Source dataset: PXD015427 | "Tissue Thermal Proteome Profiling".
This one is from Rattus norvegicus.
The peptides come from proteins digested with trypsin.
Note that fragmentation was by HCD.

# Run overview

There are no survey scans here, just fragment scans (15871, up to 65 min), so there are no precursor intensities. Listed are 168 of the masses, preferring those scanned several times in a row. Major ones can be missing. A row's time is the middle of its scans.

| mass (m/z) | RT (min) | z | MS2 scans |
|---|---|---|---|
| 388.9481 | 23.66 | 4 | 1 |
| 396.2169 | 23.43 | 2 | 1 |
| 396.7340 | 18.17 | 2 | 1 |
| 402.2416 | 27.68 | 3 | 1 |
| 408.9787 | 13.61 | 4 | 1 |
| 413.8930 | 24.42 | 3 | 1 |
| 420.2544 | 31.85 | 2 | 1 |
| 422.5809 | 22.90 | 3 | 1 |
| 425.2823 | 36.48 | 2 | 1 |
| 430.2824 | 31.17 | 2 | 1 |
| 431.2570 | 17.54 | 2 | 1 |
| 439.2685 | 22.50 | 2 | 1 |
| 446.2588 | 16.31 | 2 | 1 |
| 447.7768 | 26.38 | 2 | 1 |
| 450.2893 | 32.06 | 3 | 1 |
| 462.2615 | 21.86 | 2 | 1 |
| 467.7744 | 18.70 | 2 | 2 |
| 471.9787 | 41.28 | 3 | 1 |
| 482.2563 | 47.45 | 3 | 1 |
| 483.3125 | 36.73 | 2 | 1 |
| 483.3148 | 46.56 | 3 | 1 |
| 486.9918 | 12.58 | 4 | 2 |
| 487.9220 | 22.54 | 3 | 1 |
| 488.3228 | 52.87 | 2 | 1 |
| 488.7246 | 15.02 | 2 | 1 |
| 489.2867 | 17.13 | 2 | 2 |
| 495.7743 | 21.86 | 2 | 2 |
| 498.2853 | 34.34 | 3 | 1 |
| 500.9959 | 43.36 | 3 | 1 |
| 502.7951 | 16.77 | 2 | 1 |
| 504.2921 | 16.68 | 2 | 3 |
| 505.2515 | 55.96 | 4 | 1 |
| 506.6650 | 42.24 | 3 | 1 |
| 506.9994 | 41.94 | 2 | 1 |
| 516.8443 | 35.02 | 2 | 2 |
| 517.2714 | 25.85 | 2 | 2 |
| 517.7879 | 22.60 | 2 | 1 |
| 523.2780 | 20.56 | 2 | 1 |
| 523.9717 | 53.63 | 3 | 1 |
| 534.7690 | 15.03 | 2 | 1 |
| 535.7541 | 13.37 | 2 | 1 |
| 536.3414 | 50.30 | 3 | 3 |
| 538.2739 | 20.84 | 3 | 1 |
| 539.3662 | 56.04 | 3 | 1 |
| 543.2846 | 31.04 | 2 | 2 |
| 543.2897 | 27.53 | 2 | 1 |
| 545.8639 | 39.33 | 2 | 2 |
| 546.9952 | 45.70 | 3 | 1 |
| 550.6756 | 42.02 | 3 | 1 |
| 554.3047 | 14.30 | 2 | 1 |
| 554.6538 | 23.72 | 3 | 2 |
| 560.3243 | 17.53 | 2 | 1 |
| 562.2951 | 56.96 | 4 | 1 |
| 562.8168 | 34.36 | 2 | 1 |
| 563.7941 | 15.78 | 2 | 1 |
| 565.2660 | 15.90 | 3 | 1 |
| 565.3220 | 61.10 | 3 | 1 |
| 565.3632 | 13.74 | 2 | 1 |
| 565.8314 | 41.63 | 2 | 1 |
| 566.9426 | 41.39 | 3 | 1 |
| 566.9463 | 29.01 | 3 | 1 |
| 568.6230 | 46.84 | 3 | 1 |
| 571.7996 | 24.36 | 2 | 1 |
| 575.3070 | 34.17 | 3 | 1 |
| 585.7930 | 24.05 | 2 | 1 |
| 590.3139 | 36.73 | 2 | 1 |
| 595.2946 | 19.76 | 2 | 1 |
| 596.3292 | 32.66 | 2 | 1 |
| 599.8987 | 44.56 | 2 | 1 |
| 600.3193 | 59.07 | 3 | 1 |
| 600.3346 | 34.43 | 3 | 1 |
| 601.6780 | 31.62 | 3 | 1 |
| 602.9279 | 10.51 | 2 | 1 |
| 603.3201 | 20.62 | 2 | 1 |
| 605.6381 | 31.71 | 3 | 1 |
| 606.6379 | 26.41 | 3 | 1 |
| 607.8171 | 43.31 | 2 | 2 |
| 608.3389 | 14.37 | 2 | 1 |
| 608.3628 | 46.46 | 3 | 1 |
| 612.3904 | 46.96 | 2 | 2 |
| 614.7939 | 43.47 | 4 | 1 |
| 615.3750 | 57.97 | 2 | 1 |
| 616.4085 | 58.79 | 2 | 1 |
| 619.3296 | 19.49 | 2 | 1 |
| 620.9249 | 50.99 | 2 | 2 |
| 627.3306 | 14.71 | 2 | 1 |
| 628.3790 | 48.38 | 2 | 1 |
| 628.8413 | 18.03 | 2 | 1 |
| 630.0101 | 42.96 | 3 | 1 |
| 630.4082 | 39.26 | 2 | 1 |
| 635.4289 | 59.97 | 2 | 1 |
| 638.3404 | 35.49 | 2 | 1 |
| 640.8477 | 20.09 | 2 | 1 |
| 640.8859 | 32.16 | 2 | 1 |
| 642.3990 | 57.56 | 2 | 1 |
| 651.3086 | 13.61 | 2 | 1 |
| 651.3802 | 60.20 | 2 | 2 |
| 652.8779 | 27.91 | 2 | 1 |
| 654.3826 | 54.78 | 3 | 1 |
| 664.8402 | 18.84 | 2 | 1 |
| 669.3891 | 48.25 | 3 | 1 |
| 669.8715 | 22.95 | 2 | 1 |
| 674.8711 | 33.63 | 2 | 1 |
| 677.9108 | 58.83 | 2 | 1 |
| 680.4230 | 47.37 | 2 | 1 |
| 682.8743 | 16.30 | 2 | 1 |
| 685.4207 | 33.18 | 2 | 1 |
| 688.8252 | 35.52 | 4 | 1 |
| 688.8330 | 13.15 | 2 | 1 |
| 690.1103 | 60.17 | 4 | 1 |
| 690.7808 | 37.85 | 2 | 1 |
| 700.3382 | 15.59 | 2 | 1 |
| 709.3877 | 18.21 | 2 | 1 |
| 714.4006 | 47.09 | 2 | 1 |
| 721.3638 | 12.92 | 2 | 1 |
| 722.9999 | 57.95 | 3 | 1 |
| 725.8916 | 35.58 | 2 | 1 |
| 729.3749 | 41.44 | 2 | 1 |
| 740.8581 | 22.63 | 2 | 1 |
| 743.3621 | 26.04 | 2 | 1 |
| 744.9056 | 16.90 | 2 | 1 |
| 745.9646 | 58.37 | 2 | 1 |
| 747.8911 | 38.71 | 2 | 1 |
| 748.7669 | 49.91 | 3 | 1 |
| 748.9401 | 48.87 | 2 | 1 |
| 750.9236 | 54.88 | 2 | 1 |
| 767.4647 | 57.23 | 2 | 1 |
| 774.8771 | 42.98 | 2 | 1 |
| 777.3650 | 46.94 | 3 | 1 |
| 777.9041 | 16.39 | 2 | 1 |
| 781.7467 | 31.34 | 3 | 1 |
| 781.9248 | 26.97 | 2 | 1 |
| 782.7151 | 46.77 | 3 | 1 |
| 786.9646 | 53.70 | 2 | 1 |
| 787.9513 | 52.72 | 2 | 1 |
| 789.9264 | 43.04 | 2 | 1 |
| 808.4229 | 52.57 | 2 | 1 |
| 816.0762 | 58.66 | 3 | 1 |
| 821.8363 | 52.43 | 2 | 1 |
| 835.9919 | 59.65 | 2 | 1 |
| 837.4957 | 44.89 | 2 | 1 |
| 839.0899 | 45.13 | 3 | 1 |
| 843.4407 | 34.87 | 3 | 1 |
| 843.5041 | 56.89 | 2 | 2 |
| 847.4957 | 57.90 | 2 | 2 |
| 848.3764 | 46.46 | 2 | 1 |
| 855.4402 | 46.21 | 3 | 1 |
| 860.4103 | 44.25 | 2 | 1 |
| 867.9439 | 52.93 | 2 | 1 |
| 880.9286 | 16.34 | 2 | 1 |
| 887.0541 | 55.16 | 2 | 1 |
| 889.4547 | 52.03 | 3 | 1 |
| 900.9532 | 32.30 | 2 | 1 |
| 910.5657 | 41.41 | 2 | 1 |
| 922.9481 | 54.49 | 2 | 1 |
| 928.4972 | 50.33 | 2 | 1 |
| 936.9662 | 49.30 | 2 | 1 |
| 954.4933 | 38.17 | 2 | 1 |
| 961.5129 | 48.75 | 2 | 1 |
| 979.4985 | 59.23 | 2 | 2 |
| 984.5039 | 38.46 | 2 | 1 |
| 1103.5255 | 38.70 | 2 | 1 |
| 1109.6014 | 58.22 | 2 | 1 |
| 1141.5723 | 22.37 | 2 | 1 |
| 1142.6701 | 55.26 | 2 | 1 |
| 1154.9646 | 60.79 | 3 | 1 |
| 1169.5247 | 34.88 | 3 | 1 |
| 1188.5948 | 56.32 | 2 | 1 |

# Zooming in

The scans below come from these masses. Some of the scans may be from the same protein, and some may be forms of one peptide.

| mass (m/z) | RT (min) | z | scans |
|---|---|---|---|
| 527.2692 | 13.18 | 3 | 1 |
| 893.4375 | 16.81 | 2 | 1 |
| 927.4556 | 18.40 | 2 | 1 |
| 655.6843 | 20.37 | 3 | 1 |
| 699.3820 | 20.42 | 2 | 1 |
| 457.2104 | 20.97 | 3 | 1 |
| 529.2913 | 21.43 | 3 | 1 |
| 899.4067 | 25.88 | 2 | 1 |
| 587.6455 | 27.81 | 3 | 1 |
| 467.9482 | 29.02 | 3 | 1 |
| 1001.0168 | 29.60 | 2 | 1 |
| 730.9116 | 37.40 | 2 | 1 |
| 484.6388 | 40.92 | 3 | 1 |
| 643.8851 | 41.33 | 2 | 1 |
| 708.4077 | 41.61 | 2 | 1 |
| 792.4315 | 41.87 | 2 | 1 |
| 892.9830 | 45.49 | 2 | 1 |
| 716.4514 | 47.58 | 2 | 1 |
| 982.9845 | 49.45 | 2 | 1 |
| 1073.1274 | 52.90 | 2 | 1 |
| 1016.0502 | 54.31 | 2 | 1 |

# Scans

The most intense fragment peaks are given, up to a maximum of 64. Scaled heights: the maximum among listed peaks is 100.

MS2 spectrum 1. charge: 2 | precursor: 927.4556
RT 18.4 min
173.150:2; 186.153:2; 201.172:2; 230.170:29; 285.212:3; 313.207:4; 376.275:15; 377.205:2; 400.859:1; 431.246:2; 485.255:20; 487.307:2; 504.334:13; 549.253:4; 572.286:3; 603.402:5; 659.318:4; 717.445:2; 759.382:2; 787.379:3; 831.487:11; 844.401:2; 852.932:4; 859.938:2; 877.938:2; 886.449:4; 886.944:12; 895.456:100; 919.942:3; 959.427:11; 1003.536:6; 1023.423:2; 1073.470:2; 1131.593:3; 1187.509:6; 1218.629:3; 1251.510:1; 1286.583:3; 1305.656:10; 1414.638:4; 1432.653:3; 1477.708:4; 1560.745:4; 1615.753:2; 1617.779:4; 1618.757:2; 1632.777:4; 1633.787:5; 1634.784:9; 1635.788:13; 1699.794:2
Identified fragments: intact tag at 230.170; y1+ at 376.275; b1+ at 377.205; b3-CH4SO+ at 485.255; y2-NH3+ at 487.307; y2+ at 504.334; b3+ at 549.253; b4-CH4SO+ at 572.286; y3+ at 603.402; b5-CH4SO+ at 659.318; y4+ at 717.445; b6-CH4SO+ at 787.379; y5+ at 831.487; b7-CH4SO+ at 844.401; precursor-CH4SO++ at 895.456; b8-CH4SO+ at 959.427; y7+ at 1003.536; b8+ at 1023.423; b9-CH4SO+ at 1073.470; y8+ at 1131.593; b10-CH4SO+ at 1187.509; y9+ at 1218.629; b10+ at 1251.510; b11-CH4SO+ at 1286.583; y10+ at 1305.656; b12-CH4SO+ at 1414.638; y12+ at 1477.708
Possible identities: {"(tmt)-M(ox)GDSSQGDNNVQK(tmt)": "99%"}
Protein: Ubiquitin-protein ligase E3A (Ube3a, A0ABK0L068)

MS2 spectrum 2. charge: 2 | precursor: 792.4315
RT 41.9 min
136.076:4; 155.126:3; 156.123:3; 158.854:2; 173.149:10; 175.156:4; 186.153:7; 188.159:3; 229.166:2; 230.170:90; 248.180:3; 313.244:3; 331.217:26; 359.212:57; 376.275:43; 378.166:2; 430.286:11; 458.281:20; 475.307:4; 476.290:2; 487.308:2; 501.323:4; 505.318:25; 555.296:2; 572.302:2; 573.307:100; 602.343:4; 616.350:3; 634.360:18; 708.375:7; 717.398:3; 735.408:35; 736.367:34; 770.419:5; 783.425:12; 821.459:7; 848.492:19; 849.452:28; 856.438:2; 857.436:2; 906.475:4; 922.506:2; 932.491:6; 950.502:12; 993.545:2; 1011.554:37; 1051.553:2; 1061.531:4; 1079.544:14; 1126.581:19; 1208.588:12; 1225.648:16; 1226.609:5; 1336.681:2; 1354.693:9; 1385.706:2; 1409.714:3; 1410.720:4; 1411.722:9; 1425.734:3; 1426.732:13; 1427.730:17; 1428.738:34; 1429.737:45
Identified fragments: immonium Y at 136.076; intact tag at 230.170; a1+ at 331.217; b1+ at 359.212; y1+ at 376.275; int. VDY at 378.166; a2+ at 430.286; b2+ at 458.281; y2-H2O+ at 487.308; y2+ at 505.318; b3-H2O+ at 555.296; b3+ at 573.307; y3-H2O+ at 616.350; y3+ at 634.360; a4+ at 708.375; y4-H2O+ at 717.398; y4+ at 735.408; b4+ at 736.367; precursor-H2O++ at 783.425; a5+ at 821.459; y5+ at 848.492; b5+ at 849.452; a6+ at 922.506; b6-H2O+ at 932.491; b6+ at 950.502; y6-H2O+ at 993.545; y6+ at 1011.554; a7+ at 1051.553; b7-H2O+ at 1061.531; b7+ at 1079.544; y7+ at 1126.581; b8+ at 1208.588; y8+ at 1225.648
Possible identities: {"(tmt)-EVDYLTEEK(tmt)": "99%"}
Protein: Ubiquitin-protein ligase E3A (Ube3a, A0ABK0L068)

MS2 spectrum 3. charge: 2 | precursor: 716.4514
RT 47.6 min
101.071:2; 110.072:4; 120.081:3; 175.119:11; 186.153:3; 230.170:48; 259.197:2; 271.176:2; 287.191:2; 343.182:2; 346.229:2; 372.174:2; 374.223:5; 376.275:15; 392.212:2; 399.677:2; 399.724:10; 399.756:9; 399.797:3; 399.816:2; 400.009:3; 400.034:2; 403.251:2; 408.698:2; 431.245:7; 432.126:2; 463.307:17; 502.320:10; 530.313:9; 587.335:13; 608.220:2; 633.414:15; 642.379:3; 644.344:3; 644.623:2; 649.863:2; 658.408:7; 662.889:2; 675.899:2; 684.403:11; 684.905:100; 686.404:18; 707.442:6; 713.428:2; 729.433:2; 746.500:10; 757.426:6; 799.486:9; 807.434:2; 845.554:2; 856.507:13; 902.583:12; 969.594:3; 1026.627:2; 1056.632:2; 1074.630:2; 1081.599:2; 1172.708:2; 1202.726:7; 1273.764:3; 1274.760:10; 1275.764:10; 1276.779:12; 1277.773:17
Identified fragments: intact tag at 230.170; a1+ at 259.197; b1+ at 287.191; a2+ at 346.229; b2+ at 374.223; y1+ at 376.275; a3+ at 403.251; b3+ at 431.245; y2+ at 463.307; a4+ at 502.320; b4+ at 530.313; b5+ at 587.335; y4+ at 633.414; a6+ at 658.408; b6+ at 686.404; precursor-H2O++ at 707.442; y5+ at 746.500; b7+ at 799.486; b8+ at 856.507; y7+ at 902.583; b9+ at 969.594; b10+ at 1056.632
Possible identities: {"(tmt)-GSGVGVLGISK(tmt)": "99%"}
Protein: a variant or close relative of Acyl-coenzyme A thioesterase 1 (Acot1, O88267)

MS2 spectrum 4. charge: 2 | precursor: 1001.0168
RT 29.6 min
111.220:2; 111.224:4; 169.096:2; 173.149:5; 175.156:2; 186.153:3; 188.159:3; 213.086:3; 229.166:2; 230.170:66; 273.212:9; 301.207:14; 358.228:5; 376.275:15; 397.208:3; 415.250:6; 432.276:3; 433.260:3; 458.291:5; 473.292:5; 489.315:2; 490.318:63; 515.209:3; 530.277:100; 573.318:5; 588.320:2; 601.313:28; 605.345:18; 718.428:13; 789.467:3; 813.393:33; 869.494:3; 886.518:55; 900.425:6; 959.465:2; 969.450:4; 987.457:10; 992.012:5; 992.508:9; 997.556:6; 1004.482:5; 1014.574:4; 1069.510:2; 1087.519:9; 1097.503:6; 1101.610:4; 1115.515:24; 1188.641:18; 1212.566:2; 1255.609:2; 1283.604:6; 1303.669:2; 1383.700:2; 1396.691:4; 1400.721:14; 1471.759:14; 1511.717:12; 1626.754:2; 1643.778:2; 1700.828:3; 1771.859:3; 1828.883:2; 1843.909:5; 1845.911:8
Identified fragments: int. AP at 169.096; int. PD at 213.086; intact tag at 230.170; a1+ at 273.212; b1+ at 301.207; b2+ at 358.228; y1+ at 376.275; int. PALD at 397.208; b3+ at 415.250; y2-NH3+ at 473.292; y2+ at 490.318; int. PDSSQ at 515.209; b4+ at 530.277; a5+ at 573.318; y3-NH3+ at 588.320; b5+ at 601.313; y3+ at 605.345; y4+ at 718.428; y5+ at 789.467; b7+ at 813.393; y6-NH3+ at 869.494; y6+ at 886.518; b8+ at 900.425; a9+ at 959.465; b9-H2O+ at 969.450; b9+ at 987.457; precursor-H2O++ at 992.012; precursor-NH3++ at 992.508; y7-NH3+ at 997.556; y7+ at 1014.574; a10+ at 1087.519; b10-H2O+ at 1097.503; y8+ at 1101.610; b10+ at 1115.515; y9+ at 1188.641; b11+ at 1212.566; a12+ at 1255.609; b12+ at 1283.604; y10+ at 1303.669; y11-NH3+ at 1383.700; b13+ at 1396.691; y11+ at 1400.721; y12+ at 1471.759; b14+ at 1511.717; y15+ at 1700.828
Possible identities: {"(tmt)-AGGDAPDSSQPALDNK(tmt)": "99%"}
Protein: CLIP-associating protein 2 (Clasp2, Q99JD4)

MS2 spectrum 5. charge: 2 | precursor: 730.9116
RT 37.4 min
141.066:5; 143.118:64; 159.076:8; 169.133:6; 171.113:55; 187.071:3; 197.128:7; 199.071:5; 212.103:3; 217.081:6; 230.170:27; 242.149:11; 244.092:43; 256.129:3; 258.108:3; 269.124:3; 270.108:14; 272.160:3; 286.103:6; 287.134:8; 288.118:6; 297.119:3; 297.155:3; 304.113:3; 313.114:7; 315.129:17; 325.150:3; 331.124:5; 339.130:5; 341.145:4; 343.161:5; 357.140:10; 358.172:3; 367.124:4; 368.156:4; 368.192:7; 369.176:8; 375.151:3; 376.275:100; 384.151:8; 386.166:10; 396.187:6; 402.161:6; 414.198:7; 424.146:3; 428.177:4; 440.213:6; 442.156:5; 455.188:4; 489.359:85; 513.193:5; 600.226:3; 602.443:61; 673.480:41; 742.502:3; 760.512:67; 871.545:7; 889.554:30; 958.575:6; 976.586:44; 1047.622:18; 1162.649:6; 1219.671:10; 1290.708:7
Identified fragments: int. AS-H2O at 141.066; a2+ at 143.118; int. AS at 159.076; b2+ at 171.113; int. DA at 187.071; int. SE-H2O at 199.071; int. SE at 217.081; intact tag at 230.170; b3+ at 242.149; int. AGD at 244.092; int. ASE-H2O at 270.108; int. SAL at 272.160; int. SES-H2O at 286.103; int. ASE at 288.118; int. SES at 304.113; int. AGDA at 315.129; int. GDAS at 331.124; int. VAGD at 343.161; int. ASES at 375.151; y1+ at 376.275; b5-H2O+ at 396.187; b5+ at 414.198; y2+ at 489.359; y3+ at 602.443; y4+ at 673.480; y5-H2O+ at 742.502; y5+ at 760.512; y6-H2O+ at 871.545; y6+ at 889.554; y7-H2O+ at 958.575; y7+ at 976.586; y8+ at 1047.622; y9+ at 1162.649; y10+ at 1219.671; y11+ at 1290.708
Possible identities: {"AVAGDASESALLK(tmt)": "99%"}
Protein: Sodium/potassium-transporting ATPase subunit alpha-1 (Atp1a1, P06685)

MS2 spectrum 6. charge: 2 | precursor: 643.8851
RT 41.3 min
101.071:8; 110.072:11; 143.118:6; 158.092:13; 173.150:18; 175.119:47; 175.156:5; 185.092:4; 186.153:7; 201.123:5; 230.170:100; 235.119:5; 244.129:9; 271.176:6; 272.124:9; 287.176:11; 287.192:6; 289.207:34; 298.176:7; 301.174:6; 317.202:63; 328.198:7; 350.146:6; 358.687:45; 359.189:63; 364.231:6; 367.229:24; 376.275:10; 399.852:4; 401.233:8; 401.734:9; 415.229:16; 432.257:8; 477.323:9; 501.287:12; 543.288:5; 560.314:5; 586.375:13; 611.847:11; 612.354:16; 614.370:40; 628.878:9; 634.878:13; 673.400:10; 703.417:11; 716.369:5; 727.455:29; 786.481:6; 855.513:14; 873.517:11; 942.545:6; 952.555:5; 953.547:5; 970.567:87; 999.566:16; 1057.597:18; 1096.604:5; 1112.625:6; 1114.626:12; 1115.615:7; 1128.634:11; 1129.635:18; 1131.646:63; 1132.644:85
Identified fragments: immonium Q at 101.071; y1-NH3+ at 158.092; y1+ at 175.119; intact tag at 230.170; y2-NH3+ at 271.176; a1+ at 289.207; int. PSL at 298.176; b1+ at 317.202; y3-NH3+ at 328.198; y4-NH3+ at 415.229; y4+ at 432.257; b3+ at 501.287; y5-NH3+ at 543.288; y5+ at 560.314; a4+ at 586.375; b4+ at 614.370; precursor-H2O++ at 634.878; y6+ at 673.400; b5+ at 727.455; y7+ at 786.481; b6+ at 855.513; y8+ at 873.517; b7+ at 942.545; y9-H2O+ at 952.555; y9-NH3+ at 953.547; y9+ at 970.567; b8+ at 999.566
Possible identities: {"(tmt)-SPSLLQSGIR": "99%"}
Protein: Myb-binding protein 1A (Mybbp1a, O35821)

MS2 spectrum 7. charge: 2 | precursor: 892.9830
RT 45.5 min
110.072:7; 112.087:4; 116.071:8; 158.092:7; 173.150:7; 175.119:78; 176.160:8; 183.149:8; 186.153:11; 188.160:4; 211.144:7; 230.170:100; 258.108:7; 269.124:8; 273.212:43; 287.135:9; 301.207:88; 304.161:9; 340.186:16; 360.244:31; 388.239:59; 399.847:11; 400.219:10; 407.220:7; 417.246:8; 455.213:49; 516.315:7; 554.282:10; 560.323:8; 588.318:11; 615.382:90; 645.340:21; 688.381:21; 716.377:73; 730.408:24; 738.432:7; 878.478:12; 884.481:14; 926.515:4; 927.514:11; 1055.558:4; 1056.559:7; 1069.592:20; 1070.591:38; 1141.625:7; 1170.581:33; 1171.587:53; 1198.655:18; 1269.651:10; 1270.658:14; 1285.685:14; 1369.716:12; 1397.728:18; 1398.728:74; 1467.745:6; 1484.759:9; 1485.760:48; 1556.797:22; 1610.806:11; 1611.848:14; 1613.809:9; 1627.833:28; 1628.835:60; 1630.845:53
Identified fragments: immonium R-NH3 at 112.087; y1-NH3+ at 158.092; y1+ at 175.119; int. PL-CO at 183.149; int. PL at 211.144; intact tag at 230.170; int. P(ox)SG at 258.108; a1+ at 273.212; y2-NH3+ at 287.135; b1+ at 301.207; y2+ at 304.161; int. PLE at 340.186; a2+ at 360.244; b2+ at 388.239; y3-NH3+ at 400.219; y3+ at 417.246; int. PLED at 455.213; y4+ at 516.315; int. PLEDV at 554.282; a4+ at 560.323; b4+ at 588.318; y5+ at 615.382; b5+ at 645.340; a6+ at 688.381; b6+ at 716.377; y6+ at 730.408; b8+ at 926.515; b9+ at 1055.558; y9+ at 1069.592; b10+ at 1170.581; b11+ at 1269.651; b11+ isotope at 1270.658; y13+ at 1397.728; y14-NH3+ at 1467.745; y14+ at 1484.759
Possible identities: {"(tmt)-ASP(ox)SGAPLEDVVIER": "75%"}
Protein: peptidylprolyl isomerase (Fkbp10, Q5U2V1), if the peptide is right

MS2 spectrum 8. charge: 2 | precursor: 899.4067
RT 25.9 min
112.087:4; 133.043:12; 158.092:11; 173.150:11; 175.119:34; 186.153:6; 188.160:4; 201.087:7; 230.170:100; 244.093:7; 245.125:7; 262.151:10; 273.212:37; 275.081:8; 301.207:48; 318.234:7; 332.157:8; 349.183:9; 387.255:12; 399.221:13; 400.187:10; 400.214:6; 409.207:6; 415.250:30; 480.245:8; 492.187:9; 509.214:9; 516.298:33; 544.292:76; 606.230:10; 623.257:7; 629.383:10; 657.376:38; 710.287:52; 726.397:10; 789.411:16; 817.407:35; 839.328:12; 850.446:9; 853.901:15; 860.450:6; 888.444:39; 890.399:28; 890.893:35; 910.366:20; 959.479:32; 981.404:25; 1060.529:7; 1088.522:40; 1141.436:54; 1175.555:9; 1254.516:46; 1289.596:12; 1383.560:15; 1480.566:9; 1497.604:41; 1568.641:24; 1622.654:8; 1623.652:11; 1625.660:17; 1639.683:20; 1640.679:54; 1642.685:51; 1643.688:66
Identified fragments: immonium R-NH3 at 112.087; immonium C(cam) at 133.043; y1-NH3+ at 158.092; y1+ at 175.119; int. AE at 201.087; intact tag at 230.170; int. NE at 244.093; y2-NH3+ at 245.125; y2+ at 262.151; a1+ at 273.212; int. NC(cam) at 275.081; b1+ at 301.207; y3-NH3+ at 332.157; y3+ at 349.183; a2+ at 387.255; b2+ at 415.250; y4-NH3+ at 492.187; y4+ at 509.214; a3+ at 516.298; b3+ at 544.292; y5-NH3+ at 606.230; y5+ at 623.257; a4+ at 629.383; b4+ at 657.376; y6+ at 710.287; a5+ at 789.411; b5+ at 817.407; y7+ at 839.328; a6+ at 860.450; b6+ at 888.444; precursor-H2O++ at 890.399; precursor-NH3++ at 890.893; y8+ at 910.366; b7+ at 959.479; y9+ at 981.404; a8+ at 1060.529; b8+ at 1088.522; y10+ at 1141.436; b9+ at 1175.555; y11+ at 1254.516; b10+ at 1289.596; y12+ at 1383.560; y13-NH3+ at 1480.566; y13+ at 1497.604
Possible identities: {"(tmt)-ANELC(cam)AAESNC(cam)SSR": "99%"}
Protein: GDNF family receptor alpha-2 (Gfra2, O35977)

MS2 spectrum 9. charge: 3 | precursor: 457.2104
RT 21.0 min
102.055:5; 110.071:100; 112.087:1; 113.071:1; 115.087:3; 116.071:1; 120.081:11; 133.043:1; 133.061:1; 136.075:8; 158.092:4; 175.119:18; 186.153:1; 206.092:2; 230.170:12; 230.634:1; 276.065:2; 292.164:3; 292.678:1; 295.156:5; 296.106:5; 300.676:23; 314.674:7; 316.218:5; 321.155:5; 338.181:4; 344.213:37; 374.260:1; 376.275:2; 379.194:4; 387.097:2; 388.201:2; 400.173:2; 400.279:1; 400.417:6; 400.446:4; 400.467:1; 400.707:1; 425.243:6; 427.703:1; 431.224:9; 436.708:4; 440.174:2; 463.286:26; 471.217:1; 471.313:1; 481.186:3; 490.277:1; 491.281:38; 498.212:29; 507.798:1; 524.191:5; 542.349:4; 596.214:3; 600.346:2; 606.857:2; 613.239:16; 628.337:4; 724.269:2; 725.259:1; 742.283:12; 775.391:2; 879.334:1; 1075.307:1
Identified fragments: no assignments
Possible identities: no confident match

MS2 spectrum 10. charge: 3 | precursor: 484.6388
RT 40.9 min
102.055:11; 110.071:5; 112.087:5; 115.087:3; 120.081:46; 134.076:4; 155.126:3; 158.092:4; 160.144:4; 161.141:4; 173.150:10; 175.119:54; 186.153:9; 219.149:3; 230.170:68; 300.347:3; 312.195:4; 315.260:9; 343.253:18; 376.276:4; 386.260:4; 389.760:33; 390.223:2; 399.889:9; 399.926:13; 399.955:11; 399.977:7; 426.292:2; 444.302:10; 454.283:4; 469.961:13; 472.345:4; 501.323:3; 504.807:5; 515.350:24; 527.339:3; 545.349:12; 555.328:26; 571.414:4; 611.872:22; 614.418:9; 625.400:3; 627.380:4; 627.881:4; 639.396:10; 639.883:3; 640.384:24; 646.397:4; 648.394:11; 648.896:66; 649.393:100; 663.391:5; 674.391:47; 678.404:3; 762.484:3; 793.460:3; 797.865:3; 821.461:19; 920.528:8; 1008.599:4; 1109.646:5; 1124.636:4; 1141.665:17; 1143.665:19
Identified fragments: immonium E at 102.055; immonium R-NH3 at 112.087; immonium F at 120.081; y1-NH3+ at 158.092; y1+ at 175.119; intact tag at 230.170; a1+ at 315.260; b1+ at 343.253; y4++ at 389.760; b2-H2O+ at 426.292; b2+ at 444.302; y5++ at 454.283; y6++ at 504.807; y2-NH3+ at 515.350; b3-H2O+ at 527.339; b3+ at 545.349; y7++ at 555.328; y3-NH3+ at 614.418; b7++ at 639.396; a4+ at 646.397; b4+ at 674.391; a5+ at 793.460; b5+ at 821.461; b6+ at 920.528; y6+ at 1008.599; y7+ at 1109.646
Possible identities: {"(tmt)-LTTEFVK(tmt)R": "99%"}
Protein: Mannosyl-oligosaccharide glucosidase (Mogs, O88941)

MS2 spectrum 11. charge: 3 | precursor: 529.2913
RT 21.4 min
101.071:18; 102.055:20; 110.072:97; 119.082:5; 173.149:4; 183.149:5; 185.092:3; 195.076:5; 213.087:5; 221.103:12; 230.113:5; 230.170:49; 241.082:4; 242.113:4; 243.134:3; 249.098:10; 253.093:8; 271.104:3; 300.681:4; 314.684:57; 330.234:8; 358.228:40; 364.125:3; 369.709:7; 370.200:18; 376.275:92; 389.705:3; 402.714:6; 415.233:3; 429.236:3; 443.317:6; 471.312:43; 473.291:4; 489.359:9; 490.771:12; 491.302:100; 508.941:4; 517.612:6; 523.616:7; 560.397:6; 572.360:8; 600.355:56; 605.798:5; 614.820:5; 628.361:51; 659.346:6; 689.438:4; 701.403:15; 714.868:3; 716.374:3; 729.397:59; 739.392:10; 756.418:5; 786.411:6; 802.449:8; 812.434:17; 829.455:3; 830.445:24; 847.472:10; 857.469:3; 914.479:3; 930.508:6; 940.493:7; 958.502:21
Identified fragments: immonium Q at 101.071; immonium E at 102.055; immonium H at 110.072; int. TQ at 230.113; intact tag at 230.170; int. LE at 243.134; int. HD at 253.093; y3++ at 314.684; a1+ at 330.234; b1+ at 358.228; y4-H2O++ at 369.709; y4-NH3++ at 370.200; y1+ at 376.275; y5++ at 429.236; a2+ at 443.317; b2+ at 471.312; y2-H2O+ at 473.291; y2+ at 491.302; precursor-NH3+++ at 523.616; a3+ at 572.360; b3+ at 600.355; b8++ at 605.798; y8++ at 614.820; y3+ at 628.361; a4+ at 701.403; b4+ at 729.397; y4-NH3+ at 739.392; y4+ at 756.418; a5+ at 802.449; b5-H2O+ at 812.434; b5+ at 830.445; y5+ at 857.469; a6+ at 930.508; b6-H2O+ at 940.493; b6+ at 958.502
Possible identities: {"(tmt)-QLEETQHDK(tmt)": "99%"}
Protein: PTPRF interacting protein alpha 1 (Ppfia1, A0A0G2K3L9)

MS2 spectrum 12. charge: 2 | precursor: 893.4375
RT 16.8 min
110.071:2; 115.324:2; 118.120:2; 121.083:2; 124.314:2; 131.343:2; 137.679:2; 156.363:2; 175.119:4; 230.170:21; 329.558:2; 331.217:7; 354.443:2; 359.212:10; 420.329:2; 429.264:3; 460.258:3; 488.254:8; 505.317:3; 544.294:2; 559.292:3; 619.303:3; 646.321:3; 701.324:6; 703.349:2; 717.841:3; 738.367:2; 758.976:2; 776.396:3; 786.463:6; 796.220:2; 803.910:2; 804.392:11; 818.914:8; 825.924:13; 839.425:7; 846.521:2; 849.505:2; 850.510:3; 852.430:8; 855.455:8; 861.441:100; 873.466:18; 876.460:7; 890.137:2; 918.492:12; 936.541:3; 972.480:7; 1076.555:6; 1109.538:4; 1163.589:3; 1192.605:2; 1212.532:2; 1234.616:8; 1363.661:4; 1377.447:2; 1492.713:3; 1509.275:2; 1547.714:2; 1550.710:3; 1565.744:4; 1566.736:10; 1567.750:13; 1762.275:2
Identified fragments: immonium H at 110.071; y1+ at 175.119; intact tag at 230.170; a1+ at 331.217; b1+ at 359.212; a2+ at 460.258; b2+ at 488.254; b3+ at 559.292; b10++ at 619.303; b4+ at 646.321; b5+ at 703.349; a6+ at 776.396; b6+ at 804.392; precursor-CH4SO++ at 861.441; y8-CH4SO+ at 918.492; b8+ at 972.480; y10-CH4SO+ at 1076.555; b9+ at 1109.538; y11-CH4SO+ at 1163.589; y13-CH4SO+ at 1363.661
Possible identities: {"(tmt)-EEASGTPAHQM(ox)NLR": "99%"}
Protein: FERM domain containing kindlin 2 (Fermt2, A0A8I6G699)

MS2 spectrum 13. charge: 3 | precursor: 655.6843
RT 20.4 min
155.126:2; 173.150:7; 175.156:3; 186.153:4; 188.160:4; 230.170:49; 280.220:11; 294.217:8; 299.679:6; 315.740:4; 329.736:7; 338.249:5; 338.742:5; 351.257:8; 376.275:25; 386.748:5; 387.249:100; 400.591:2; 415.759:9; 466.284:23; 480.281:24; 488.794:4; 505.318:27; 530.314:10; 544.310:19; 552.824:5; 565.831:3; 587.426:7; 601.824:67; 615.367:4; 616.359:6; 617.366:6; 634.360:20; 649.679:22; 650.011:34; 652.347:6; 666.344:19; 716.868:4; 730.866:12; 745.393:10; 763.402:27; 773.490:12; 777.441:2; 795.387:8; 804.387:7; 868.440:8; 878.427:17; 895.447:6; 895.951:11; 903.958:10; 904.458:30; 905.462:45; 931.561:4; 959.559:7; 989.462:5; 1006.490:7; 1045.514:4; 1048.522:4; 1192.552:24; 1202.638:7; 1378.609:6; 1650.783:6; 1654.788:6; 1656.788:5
Identified fragments: intact tag at 230.170; b1++ at 294.217; b2++ at 329.736; y1+ at 376.275; b3++ at 387.249; b4++ at 415.759; b5++ at 480.281; y2+ at 505.318; b6++ at 544.310; b1+ at 587.426; b7++ at 601.824; y3+ at 634.360; precursor-H2O+++ at 649.679; precursor-NH3+++ at 650.011; b8++ at 666.344; b9++ at 730.866; y4-H2O+ at 745.393; y4+ at 763.402; b3+ at 773.490; b10++ at 795.387; y5+ at 878.427; a5+ at 931.561; b5+ at 959.559; y6-NH3+ at 989.462; y6+ at 1006.490; y8+ at 1192.552; b7+ at 1202.638; y10+ at 1378.609
Possible identities: {"(tmt)-K(tmt)ADGEQDEEEK(tmt)": "99%"}
Protein: Cell division cycle and apoptosis regulator protein 1 (Ccar1, D4A2P1)

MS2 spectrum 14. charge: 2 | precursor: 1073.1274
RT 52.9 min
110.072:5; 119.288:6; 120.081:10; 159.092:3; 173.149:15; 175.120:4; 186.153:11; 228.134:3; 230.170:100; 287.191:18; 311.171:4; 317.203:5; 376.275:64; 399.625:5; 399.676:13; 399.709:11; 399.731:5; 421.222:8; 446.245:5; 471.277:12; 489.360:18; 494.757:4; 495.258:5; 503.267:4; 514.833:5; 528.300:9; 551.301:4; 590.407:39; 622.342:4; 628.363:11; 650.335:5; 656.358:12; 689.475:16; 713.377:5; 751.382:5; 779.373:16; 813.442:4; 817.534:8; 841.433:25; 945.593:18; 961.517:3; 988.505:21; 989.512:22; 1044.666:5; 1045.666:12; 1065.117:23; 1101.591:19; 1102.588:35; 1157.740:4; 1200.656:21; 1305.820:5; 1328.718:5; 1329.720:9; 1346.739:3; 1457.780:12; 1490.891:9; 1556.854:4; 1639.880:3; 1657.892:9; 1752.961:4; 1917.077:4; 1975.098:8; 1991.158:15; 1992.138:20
Identified fragments: immonium F at 120.081; int. VQ at 228.134; intact tag at 230.170; b1+ at 287.191; y1+ at 376.275; b3+ at 471.277; y2+ at 489.360; b4+ at 528.300; y3+ at 590.407; a5+ at 628.363; b5+ at 656.358; y4+ at 689.475; b6+ at 713.377; a7+ at 813.442; y5+ at 817.534; b7+ at 841.433; y6+ at 945.593; b8+ at 988.505; b8+ isotope at 989.512; y7+ at 1044.666; b9+ at 1101.591; y8+ at 1157.740; b10+ at 1200.656; b11+ at 1328.718; b15-NH3+ at 1752.961
Possible identities: {"(tmt)-GPSGQGQFLVQQVTLK(tmt)": "99%"}
Protein: Mannosyl-oligosaccharide glucosidase (Mogs, O88941)

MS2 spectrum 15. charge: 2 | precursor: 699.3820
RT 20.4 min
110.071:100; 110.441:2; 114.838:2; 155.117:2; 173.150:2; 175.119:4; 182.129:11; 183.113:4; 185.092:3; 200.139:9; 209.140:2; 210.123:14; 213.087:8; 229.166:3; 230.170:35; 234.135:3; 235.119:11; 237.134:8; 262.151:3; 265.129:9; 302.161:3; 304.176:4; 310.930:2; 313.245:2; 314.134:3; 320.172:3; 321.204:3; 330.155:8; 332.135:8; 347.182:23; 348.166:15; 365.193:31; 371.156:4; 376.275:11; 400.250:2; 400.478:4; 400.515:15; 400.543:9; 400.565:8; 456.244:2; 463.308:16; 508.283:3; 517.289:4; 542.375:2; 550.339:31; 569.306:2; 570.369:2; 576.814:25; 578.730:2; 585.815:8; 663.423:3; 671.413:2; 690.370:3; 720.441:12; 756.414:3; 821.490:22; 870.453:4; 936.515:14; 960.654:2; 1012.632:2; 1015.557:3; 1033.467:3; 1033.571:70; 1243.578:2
Identified fragments: no assignments
Possible identities: no confident match

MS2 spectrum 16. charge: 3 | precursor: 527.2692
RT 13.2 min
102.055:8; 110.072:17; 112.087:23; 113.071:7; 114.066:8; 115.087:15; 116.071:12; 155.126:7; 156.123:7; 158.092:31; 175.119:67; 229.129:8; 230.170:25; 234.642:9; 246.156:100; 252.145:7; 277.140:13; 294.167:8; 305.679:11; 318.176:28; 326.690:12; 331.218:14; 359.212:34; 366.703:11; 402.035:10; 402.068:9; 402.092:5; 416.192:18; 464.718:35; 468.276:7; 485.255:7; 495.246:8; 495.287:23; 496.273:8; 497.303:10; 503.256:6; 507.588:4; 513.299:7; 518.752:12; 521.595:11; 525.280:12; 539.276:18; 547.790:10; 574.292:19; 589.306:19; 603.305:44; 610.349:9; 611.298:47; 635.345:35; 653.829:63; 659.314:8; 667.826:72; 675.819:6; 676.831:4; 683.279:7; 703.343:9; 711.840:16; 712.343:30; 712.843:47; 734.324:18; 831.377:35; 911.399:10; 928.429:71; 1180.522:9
Identified fragments: immonium E at 102.055; immonium H at 110.072; immonium R-NH3 at 112.087; y1-NH3+ at 158.092; y1+ at 175.119; y2-NH3+ at 229.129; intact tag at 230.170; y2+ at 246.156; int. HR at 294.167; b3-NH3++ at 318.176; b3++ at 326.690; a1+ at 331.218; b1+ at 359.212; b4-NH3++ at 366.703; y7++ at 416.192; y8++ at 464.718; a2+ at 468.276; b6-NH3++ at 495.246; b2+ at 496.273; y4+ at 503.256; precursor-NH3+++ at 521.595; b7++ at 539.276; y5+ at 574.292; b8++ at 603.305; y10++ at 611.298; b3-NH3+ at 635.345; b9-NH3++ at 659.314; b9++ at 667.826; int. PPC(cam)AQE at 683.279; b10++ at 703.343; y6+ at 734.324; y7+ at 831.377; y8-NH3+ at 911.399; y8+ at 928.429
Possible identities: {"(tmt)-EHRPPC(cam)AQEAR": "99%"}
Protein: Sequestosome-1 (Sqstm1, O08623)

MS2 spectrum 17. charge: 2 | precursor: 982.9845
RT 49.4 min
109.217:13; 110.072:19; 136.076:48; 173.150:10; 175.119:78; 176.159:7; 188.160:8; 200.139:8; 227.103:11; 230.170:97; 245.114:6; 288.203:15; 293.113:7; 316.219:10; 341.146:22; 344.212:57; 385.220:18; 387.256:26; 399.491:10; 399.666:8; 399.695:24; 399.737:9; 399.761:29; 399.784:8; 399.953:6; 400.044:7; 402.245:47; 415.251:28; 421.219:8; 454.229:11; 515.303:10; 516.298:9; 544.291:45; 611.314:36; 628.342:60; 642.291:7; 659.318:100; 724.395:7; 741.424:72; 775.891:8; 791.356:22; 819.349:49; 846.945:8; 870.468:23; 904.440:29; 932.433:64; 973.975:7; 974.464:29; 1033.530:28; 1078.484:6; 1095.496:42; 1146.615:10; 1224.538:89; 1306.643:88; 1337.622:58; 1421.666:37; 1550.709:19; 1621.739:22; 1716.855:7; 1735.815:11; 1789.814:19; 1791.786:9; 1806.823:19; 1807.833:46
Identified fragments: immonium Y at 136.076; y1+ at 175.119; int. PE at 227.103; intact tag at 230.170; y2+ at 288.203; int. YE at 293.113; a1+ at 316.219; int. PEN at 341.146; b1+ at 344.212; y3-NH3+ at 385.220; a2+ at 387.256; y3+ at 402.245; b2+ at 415.251; int. LPEN at 454.229; a3+ at 516.298; b3+ at 544.291; y5-NH3+ at 611.314; y5+ at 628.342; b4-NH3+ at 642.291; b4+ at 659.318; y6-NH3+ at 724.395; y6+ at 741.424; a5+ at 791.356; b5+ at 819.349; y7+ at 870.468; a6+ at 904.440; b6+ at 932.433; precursor-H2O++ at 973.975; precursor-NH3++ at 974.464; y8+ at 1033.530; b7+ at 1095.496; y9+ at 1146.615; b8+ at 1224.538; y10+ at 1306.643; b9+ at 1337.622; y11+ at 1421.666; y12+ at 1550.709; y13+ at 1621.739
Possible identities: {"(tmt)-NAEDC(cam)LYELPENIR": "99%"}
Protein: Uncharacterized protein RGD1305178 (C3h9orf78, A6JU12)

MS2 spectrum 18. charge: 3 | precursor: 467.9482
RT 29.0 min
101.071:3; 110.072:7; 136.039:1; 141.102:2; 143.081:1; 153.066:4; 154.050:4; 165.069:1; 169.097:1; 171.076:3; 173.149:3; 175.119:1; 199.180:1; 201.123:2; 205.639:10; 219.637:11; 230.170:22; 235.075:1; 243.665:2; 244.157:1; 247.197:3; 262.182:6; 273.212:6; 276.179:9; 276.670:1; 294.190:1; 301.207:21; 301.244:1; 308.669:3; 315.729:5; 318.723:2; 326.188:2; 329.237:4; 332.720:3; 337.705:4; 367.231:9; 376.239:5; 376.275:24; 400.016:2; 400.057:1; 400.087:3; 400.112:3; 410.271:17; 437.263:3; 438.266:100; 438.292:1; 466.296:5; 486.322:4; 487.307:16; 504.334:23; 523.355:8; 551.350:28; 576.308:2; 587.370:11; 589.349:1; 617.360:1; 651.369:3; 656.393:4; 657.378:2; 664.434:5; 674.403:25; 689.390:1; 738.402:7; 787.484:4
Identified fragments: immonium Q at 101.071; immonium H at 110.072; int. LS at 201.123; b2++ at 219.637; intact tag at 230.170; int. SM(ox) at 235.075; y2-NH3++ at 244.157; a1+ at 273.212; b3++ at 276.179; y3-CH4SO++ at 294.190; b1+ at 301.207; y3++ at 326.188; b4++ at 332.720; b5-H2O++ at 367.231; b5++ at 376.239; y1+ at 376.275; a2+ at 410.271; b2+ at 438.266; y2-H2O+ at 486.322; y2-NH3+ at 487.307; y2+ at 504.334; a3+ at 523.355; b3+ at 551.350; y3-CH4SO+ at 587.370; y3+ at 651.369; b4+ at 664.434; y4-CH4SO+ at 674.403; y4+ at 738.402; y5-CH4SO+ at 787.484
Possible identities: {"(tmt)-AHILSM(ox)QK(tmt)": "99%"}
Protein: Type II inositol 1,4,5-trisphosphate 5-phosphatase (Inpp5b, D4A2N2)

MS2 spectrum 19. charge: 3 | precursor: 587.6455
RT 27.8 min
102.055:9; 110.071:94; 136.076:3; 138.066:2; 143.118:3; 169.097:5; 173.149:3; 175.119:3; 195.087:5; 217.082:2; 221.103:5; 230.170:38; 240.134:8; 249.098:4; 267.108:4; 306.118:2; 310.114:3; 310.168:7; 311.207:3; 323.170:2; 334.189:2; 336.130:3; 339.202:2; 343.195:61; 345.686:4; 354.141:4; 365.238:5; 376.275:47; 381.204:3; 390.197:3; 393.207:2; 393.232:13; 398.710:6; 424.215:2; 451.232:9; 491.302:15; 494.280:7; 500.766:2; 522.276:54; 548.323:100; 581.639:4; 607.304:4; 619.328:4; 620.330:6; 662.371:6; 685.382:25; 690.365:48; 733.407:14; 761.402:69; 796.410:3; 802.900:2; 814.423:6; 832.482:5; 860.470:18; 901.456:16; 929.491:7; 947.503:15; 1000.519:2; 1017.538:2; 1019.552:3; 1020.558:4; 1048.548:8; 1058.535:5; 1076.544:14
Identified fragments: immonium E at 102.055; immonium H at 110.071; immonium Y at 136.076; int. PA at 169.097; int. HG at 195.087; int. SE at 217.082; intact tag at 230.170; int. PAA at 240.134; int. EH-H2O at 249.098; int. EH at 267.108; int. HGD at 310.114; y4-H2O++ at 334.189; int. SEH-H2O at 336.130; int. PAAV at 339.202; y4++ at 343.195; int. SEH at 354.141; a1+ at 365.238; y1+ at 376.275; b1+ at 393.232; y5-H2O++ at 398.710; y6++ at 451.232; y2+ at 491.302; a2+ at 494.280; y7++ at 500.766; b2+ at 522.276; y3+ at 548.323; precursor-H2O+++ at 581.639; b9++ at 607.304; b3+ at 619.328; y10++ at 620.330; a4+ at 662.371; y4+ at 685.382; b4+ at 690.365; a5+ at 733.407; b5+ at 761.402; y5-H2O+ at 796.410; y5+ at 814.423; b6+ at 860.470; y6+ at 901.456; b7-H2O+ at 929.491; b7+ at 947.503; y7+ at 1000.519; a8+ at 1048.548; b8-H2O+ at 1058.535; b8+ at 1076.544
Possible identities: {"(tmt)-YEPAAVSEHGDK(tmt)": "99%"}
Protein: Sodium/potassium-transporting ATPase subunit alpha-1 (Atp1a1, P06685)

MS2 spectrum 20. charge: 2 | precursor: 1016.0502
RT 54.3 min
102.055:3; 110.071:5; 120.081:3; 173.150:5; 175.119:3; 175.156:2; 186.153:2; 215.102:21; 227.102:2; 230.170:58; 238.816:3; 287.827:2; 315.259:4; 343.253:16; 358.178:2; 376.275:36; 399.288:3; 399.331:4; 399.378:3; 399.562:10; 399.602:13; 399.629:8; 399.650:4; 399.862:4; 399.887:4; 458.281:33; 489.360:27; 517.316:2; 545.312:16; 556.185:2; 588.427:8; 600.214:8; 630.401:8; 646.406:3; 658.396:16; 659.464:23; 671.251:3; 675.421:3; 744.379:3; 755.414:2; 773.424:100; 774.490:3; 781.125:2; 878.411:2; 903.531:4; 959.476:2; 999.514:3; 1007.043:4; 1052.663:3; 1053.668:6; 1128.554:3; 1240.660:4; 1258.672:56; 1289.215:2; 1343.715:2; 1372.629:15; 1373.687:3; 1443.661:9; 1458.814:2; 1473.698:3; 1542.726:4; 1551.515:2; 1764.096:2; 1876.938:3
Identified fragments: immonium E at 102.055; int. PE at 227.102; intact tag at 230.170; a1+ at 315.259; b1+ at 343.253; y1+ at 376.275; b2+ at 458.281; y2+ at 489.360; a3+ at 517.316; b3+ at 545.312; y3+ at 588.427; int. PEEED at 600.214; a4+ at 630.401; b4+ at 658.396; y4+ at 659.464; int. PEEEDA at 671.251; b5-H2O+ at 755.414; b5+ at 773.424; y5+ at 774.490; y6+ at 903.531; b7+ at 999.514; precursor-H2O++ at 1007.043; b8+ at 1128.554; y9-H2O+ at 1240.660; y9+ at 1258.672; b10+ at 1372.629; y10+ at 1373.687; b11+ at 1443.661; b12+ at 1542.726
Possible identities: {"(tmt)-LDSLDPEEEDAVLK(tmt)": "99%"}
Protein: Similar to formin (Predicted), isoform CRA_b (RGD1306349_predicted, A6HP63)

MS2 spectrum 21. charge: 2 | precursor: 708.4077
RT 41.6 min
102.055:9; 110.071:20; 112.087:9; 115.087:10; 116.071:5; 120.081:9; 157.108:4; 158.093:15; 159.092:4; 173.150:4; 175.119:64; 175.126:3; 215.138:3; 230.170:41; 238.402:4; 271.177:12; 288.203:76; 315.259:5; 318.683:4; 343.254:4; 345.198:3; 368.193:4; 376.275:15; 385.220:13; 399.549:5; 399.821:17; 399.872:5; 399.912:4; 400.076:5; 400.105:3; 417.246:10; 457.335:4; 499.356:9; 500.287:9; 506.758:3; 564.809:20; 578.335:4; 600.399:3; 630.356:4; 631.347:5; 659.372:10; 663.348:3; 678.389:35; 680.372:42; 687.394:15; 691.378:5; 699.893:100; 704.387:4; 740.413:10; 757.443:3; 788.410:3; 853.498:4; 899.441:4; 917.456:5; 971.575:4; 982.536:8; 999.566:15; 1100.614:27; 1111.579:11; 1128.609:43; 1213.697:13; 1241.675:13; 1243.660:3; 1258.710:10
Identified fragments: immonium E at 102.055; immonium R-NH3 at 112.087; y1-H2O+ at 157.108; y1-NH3+ at 158.093; y1+ at 175.119; intact tag at 230.170; y2-NH3+ at 271.177; y2+ at 288.203; a1+ at 315.259; b1+ at 343.254; y3+ at 417.246; b2+ at 499.356; b6++ at 500.287; b7++ at 564.809; a3+ at 600.399; y5+ at 659.372; precursor-NH3++ at 699.893; b4-NH3+ at 740.413; b4+ at 757.443; y6+ at 788.410; b5-NH3+ at 853.498; y7-H2O+ at 899.441; y7+ at 917.456; a6+ at 971.575; b6-NH3+ at 982.536; b6+ at 999.566; a7+ at 1100.614; b7-NH3+ at 1111.579; b7+ at 1128.609
Possible identities: {"(tmt)-LREEIEELR": "99%"}
Protein: General vesicular transport factor p115 (Uso1, P41542)

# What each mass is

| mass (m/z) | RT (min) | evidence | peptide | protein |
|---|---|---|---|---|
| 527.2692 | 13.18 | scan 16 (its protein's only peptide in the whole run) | (tmt)-EHRPPC(cam)AQEAR | Sqstm1 (rests on one peptide) |
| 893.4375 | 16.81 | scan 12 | (tmt)-EEASGTPAHQM(ox)NLR | Fermt2 |
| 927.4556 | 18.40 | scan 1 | (tmt)-M(ox)GDSSQGDNNVQK(tmt) | Ube3a |
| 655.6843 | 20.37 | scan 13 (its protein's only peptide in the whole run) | (tmt)-K(tmt)ADGEQDEEEK(tmt) | Ccar1 (rests on one peptide) |
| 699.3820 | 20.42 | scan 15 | not assigned | - |
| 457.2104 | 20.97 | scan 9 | not assigned | - |
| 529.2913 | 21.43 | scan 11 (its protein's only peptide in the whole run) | (tmt)-QLEETQHDK(tmt) | Ppfia1 (rests on one peptide) |
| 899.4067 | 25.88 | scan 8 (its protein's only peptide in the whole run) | (tmt)-ANELC(cam)AAESNC(cam)SSR | Gfra2 (rests on one peptide) |
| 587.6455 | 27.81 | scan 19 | (tmt)-YEPAAVSEHGDK(tmt) | Atp1a1 |
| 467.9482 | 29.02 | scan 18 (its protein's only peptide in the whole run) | (tmt)-AHILSM(ox)QK(tmt) | Inpp5b (rests on one peptide) |
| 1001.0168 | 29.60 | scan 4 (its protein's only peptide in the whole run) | (tmt)-AGGDAPDSSQPALDNK(tmt) | Clasp2 (rests on one peptide) |
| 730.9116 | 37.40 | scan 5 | AVAGDASESALLK(tmt) | Atp1a1 |
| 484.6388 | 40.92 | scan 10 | (tmt)-LTTEFVK(tmt)R | Mogs |
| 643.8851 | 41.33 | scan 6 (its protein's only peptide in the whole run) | (tmt)-SPSLLQSGIR | Mybbp1a (rests on one peptide) |
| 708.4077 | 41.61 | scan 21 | (tmt)-LREEIEELR | Uso1 |
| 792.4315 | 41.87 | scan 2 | (tmt)-EVDYLTEEK(tmt) | Ube3a |
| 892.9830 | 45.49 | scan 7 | (tmt)-ASP(ox)SGAPLEDVVIER (uncertain) | Fkbp10, if the peptide is right |
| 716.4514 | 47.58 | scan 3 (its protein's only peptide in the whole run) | (tmt)-GSGVGVLGISK(tmt) | a variant or close relative of Acot1 (rests on one peptide) |
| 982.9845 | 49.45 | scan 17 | (tmt)-NAEDC(cam)LYELPENIR | C3h9orf78 |
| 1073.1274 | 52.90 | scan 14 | (tmt)-GPSGQGQFLVQQVTLK(tmt) | Mogs |
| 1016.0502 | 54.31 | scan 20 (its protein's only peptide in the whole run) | (tmt)-LDSLDPEEEDAVLK(tmt) | Similar to formin (Predicted), isoform CRA_b (A6HP63) (rests on one peptide) |

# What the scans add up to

- Scans 1 and 2: 2 peptides of Ubiquitin-protein ligase E3A (Ube3a, A0ABK0L068). These scans cover residues 117-125 and 207-219 of its 868 residues.
- Scans 5 and 19: 2 peptides of Sodium/potassium-transporting ATPase subunit alpha-1 (Atp1a1, P06685). These scans cover residues 10-21 and 446-458 of its 1023 residues.
- Scans 10 and 14: 2 peptides of Mannosyl-oligosaccharide glucosidase (Mogs, O88941). These scans cover residues 167-174 and 309-324 of its 834 residues.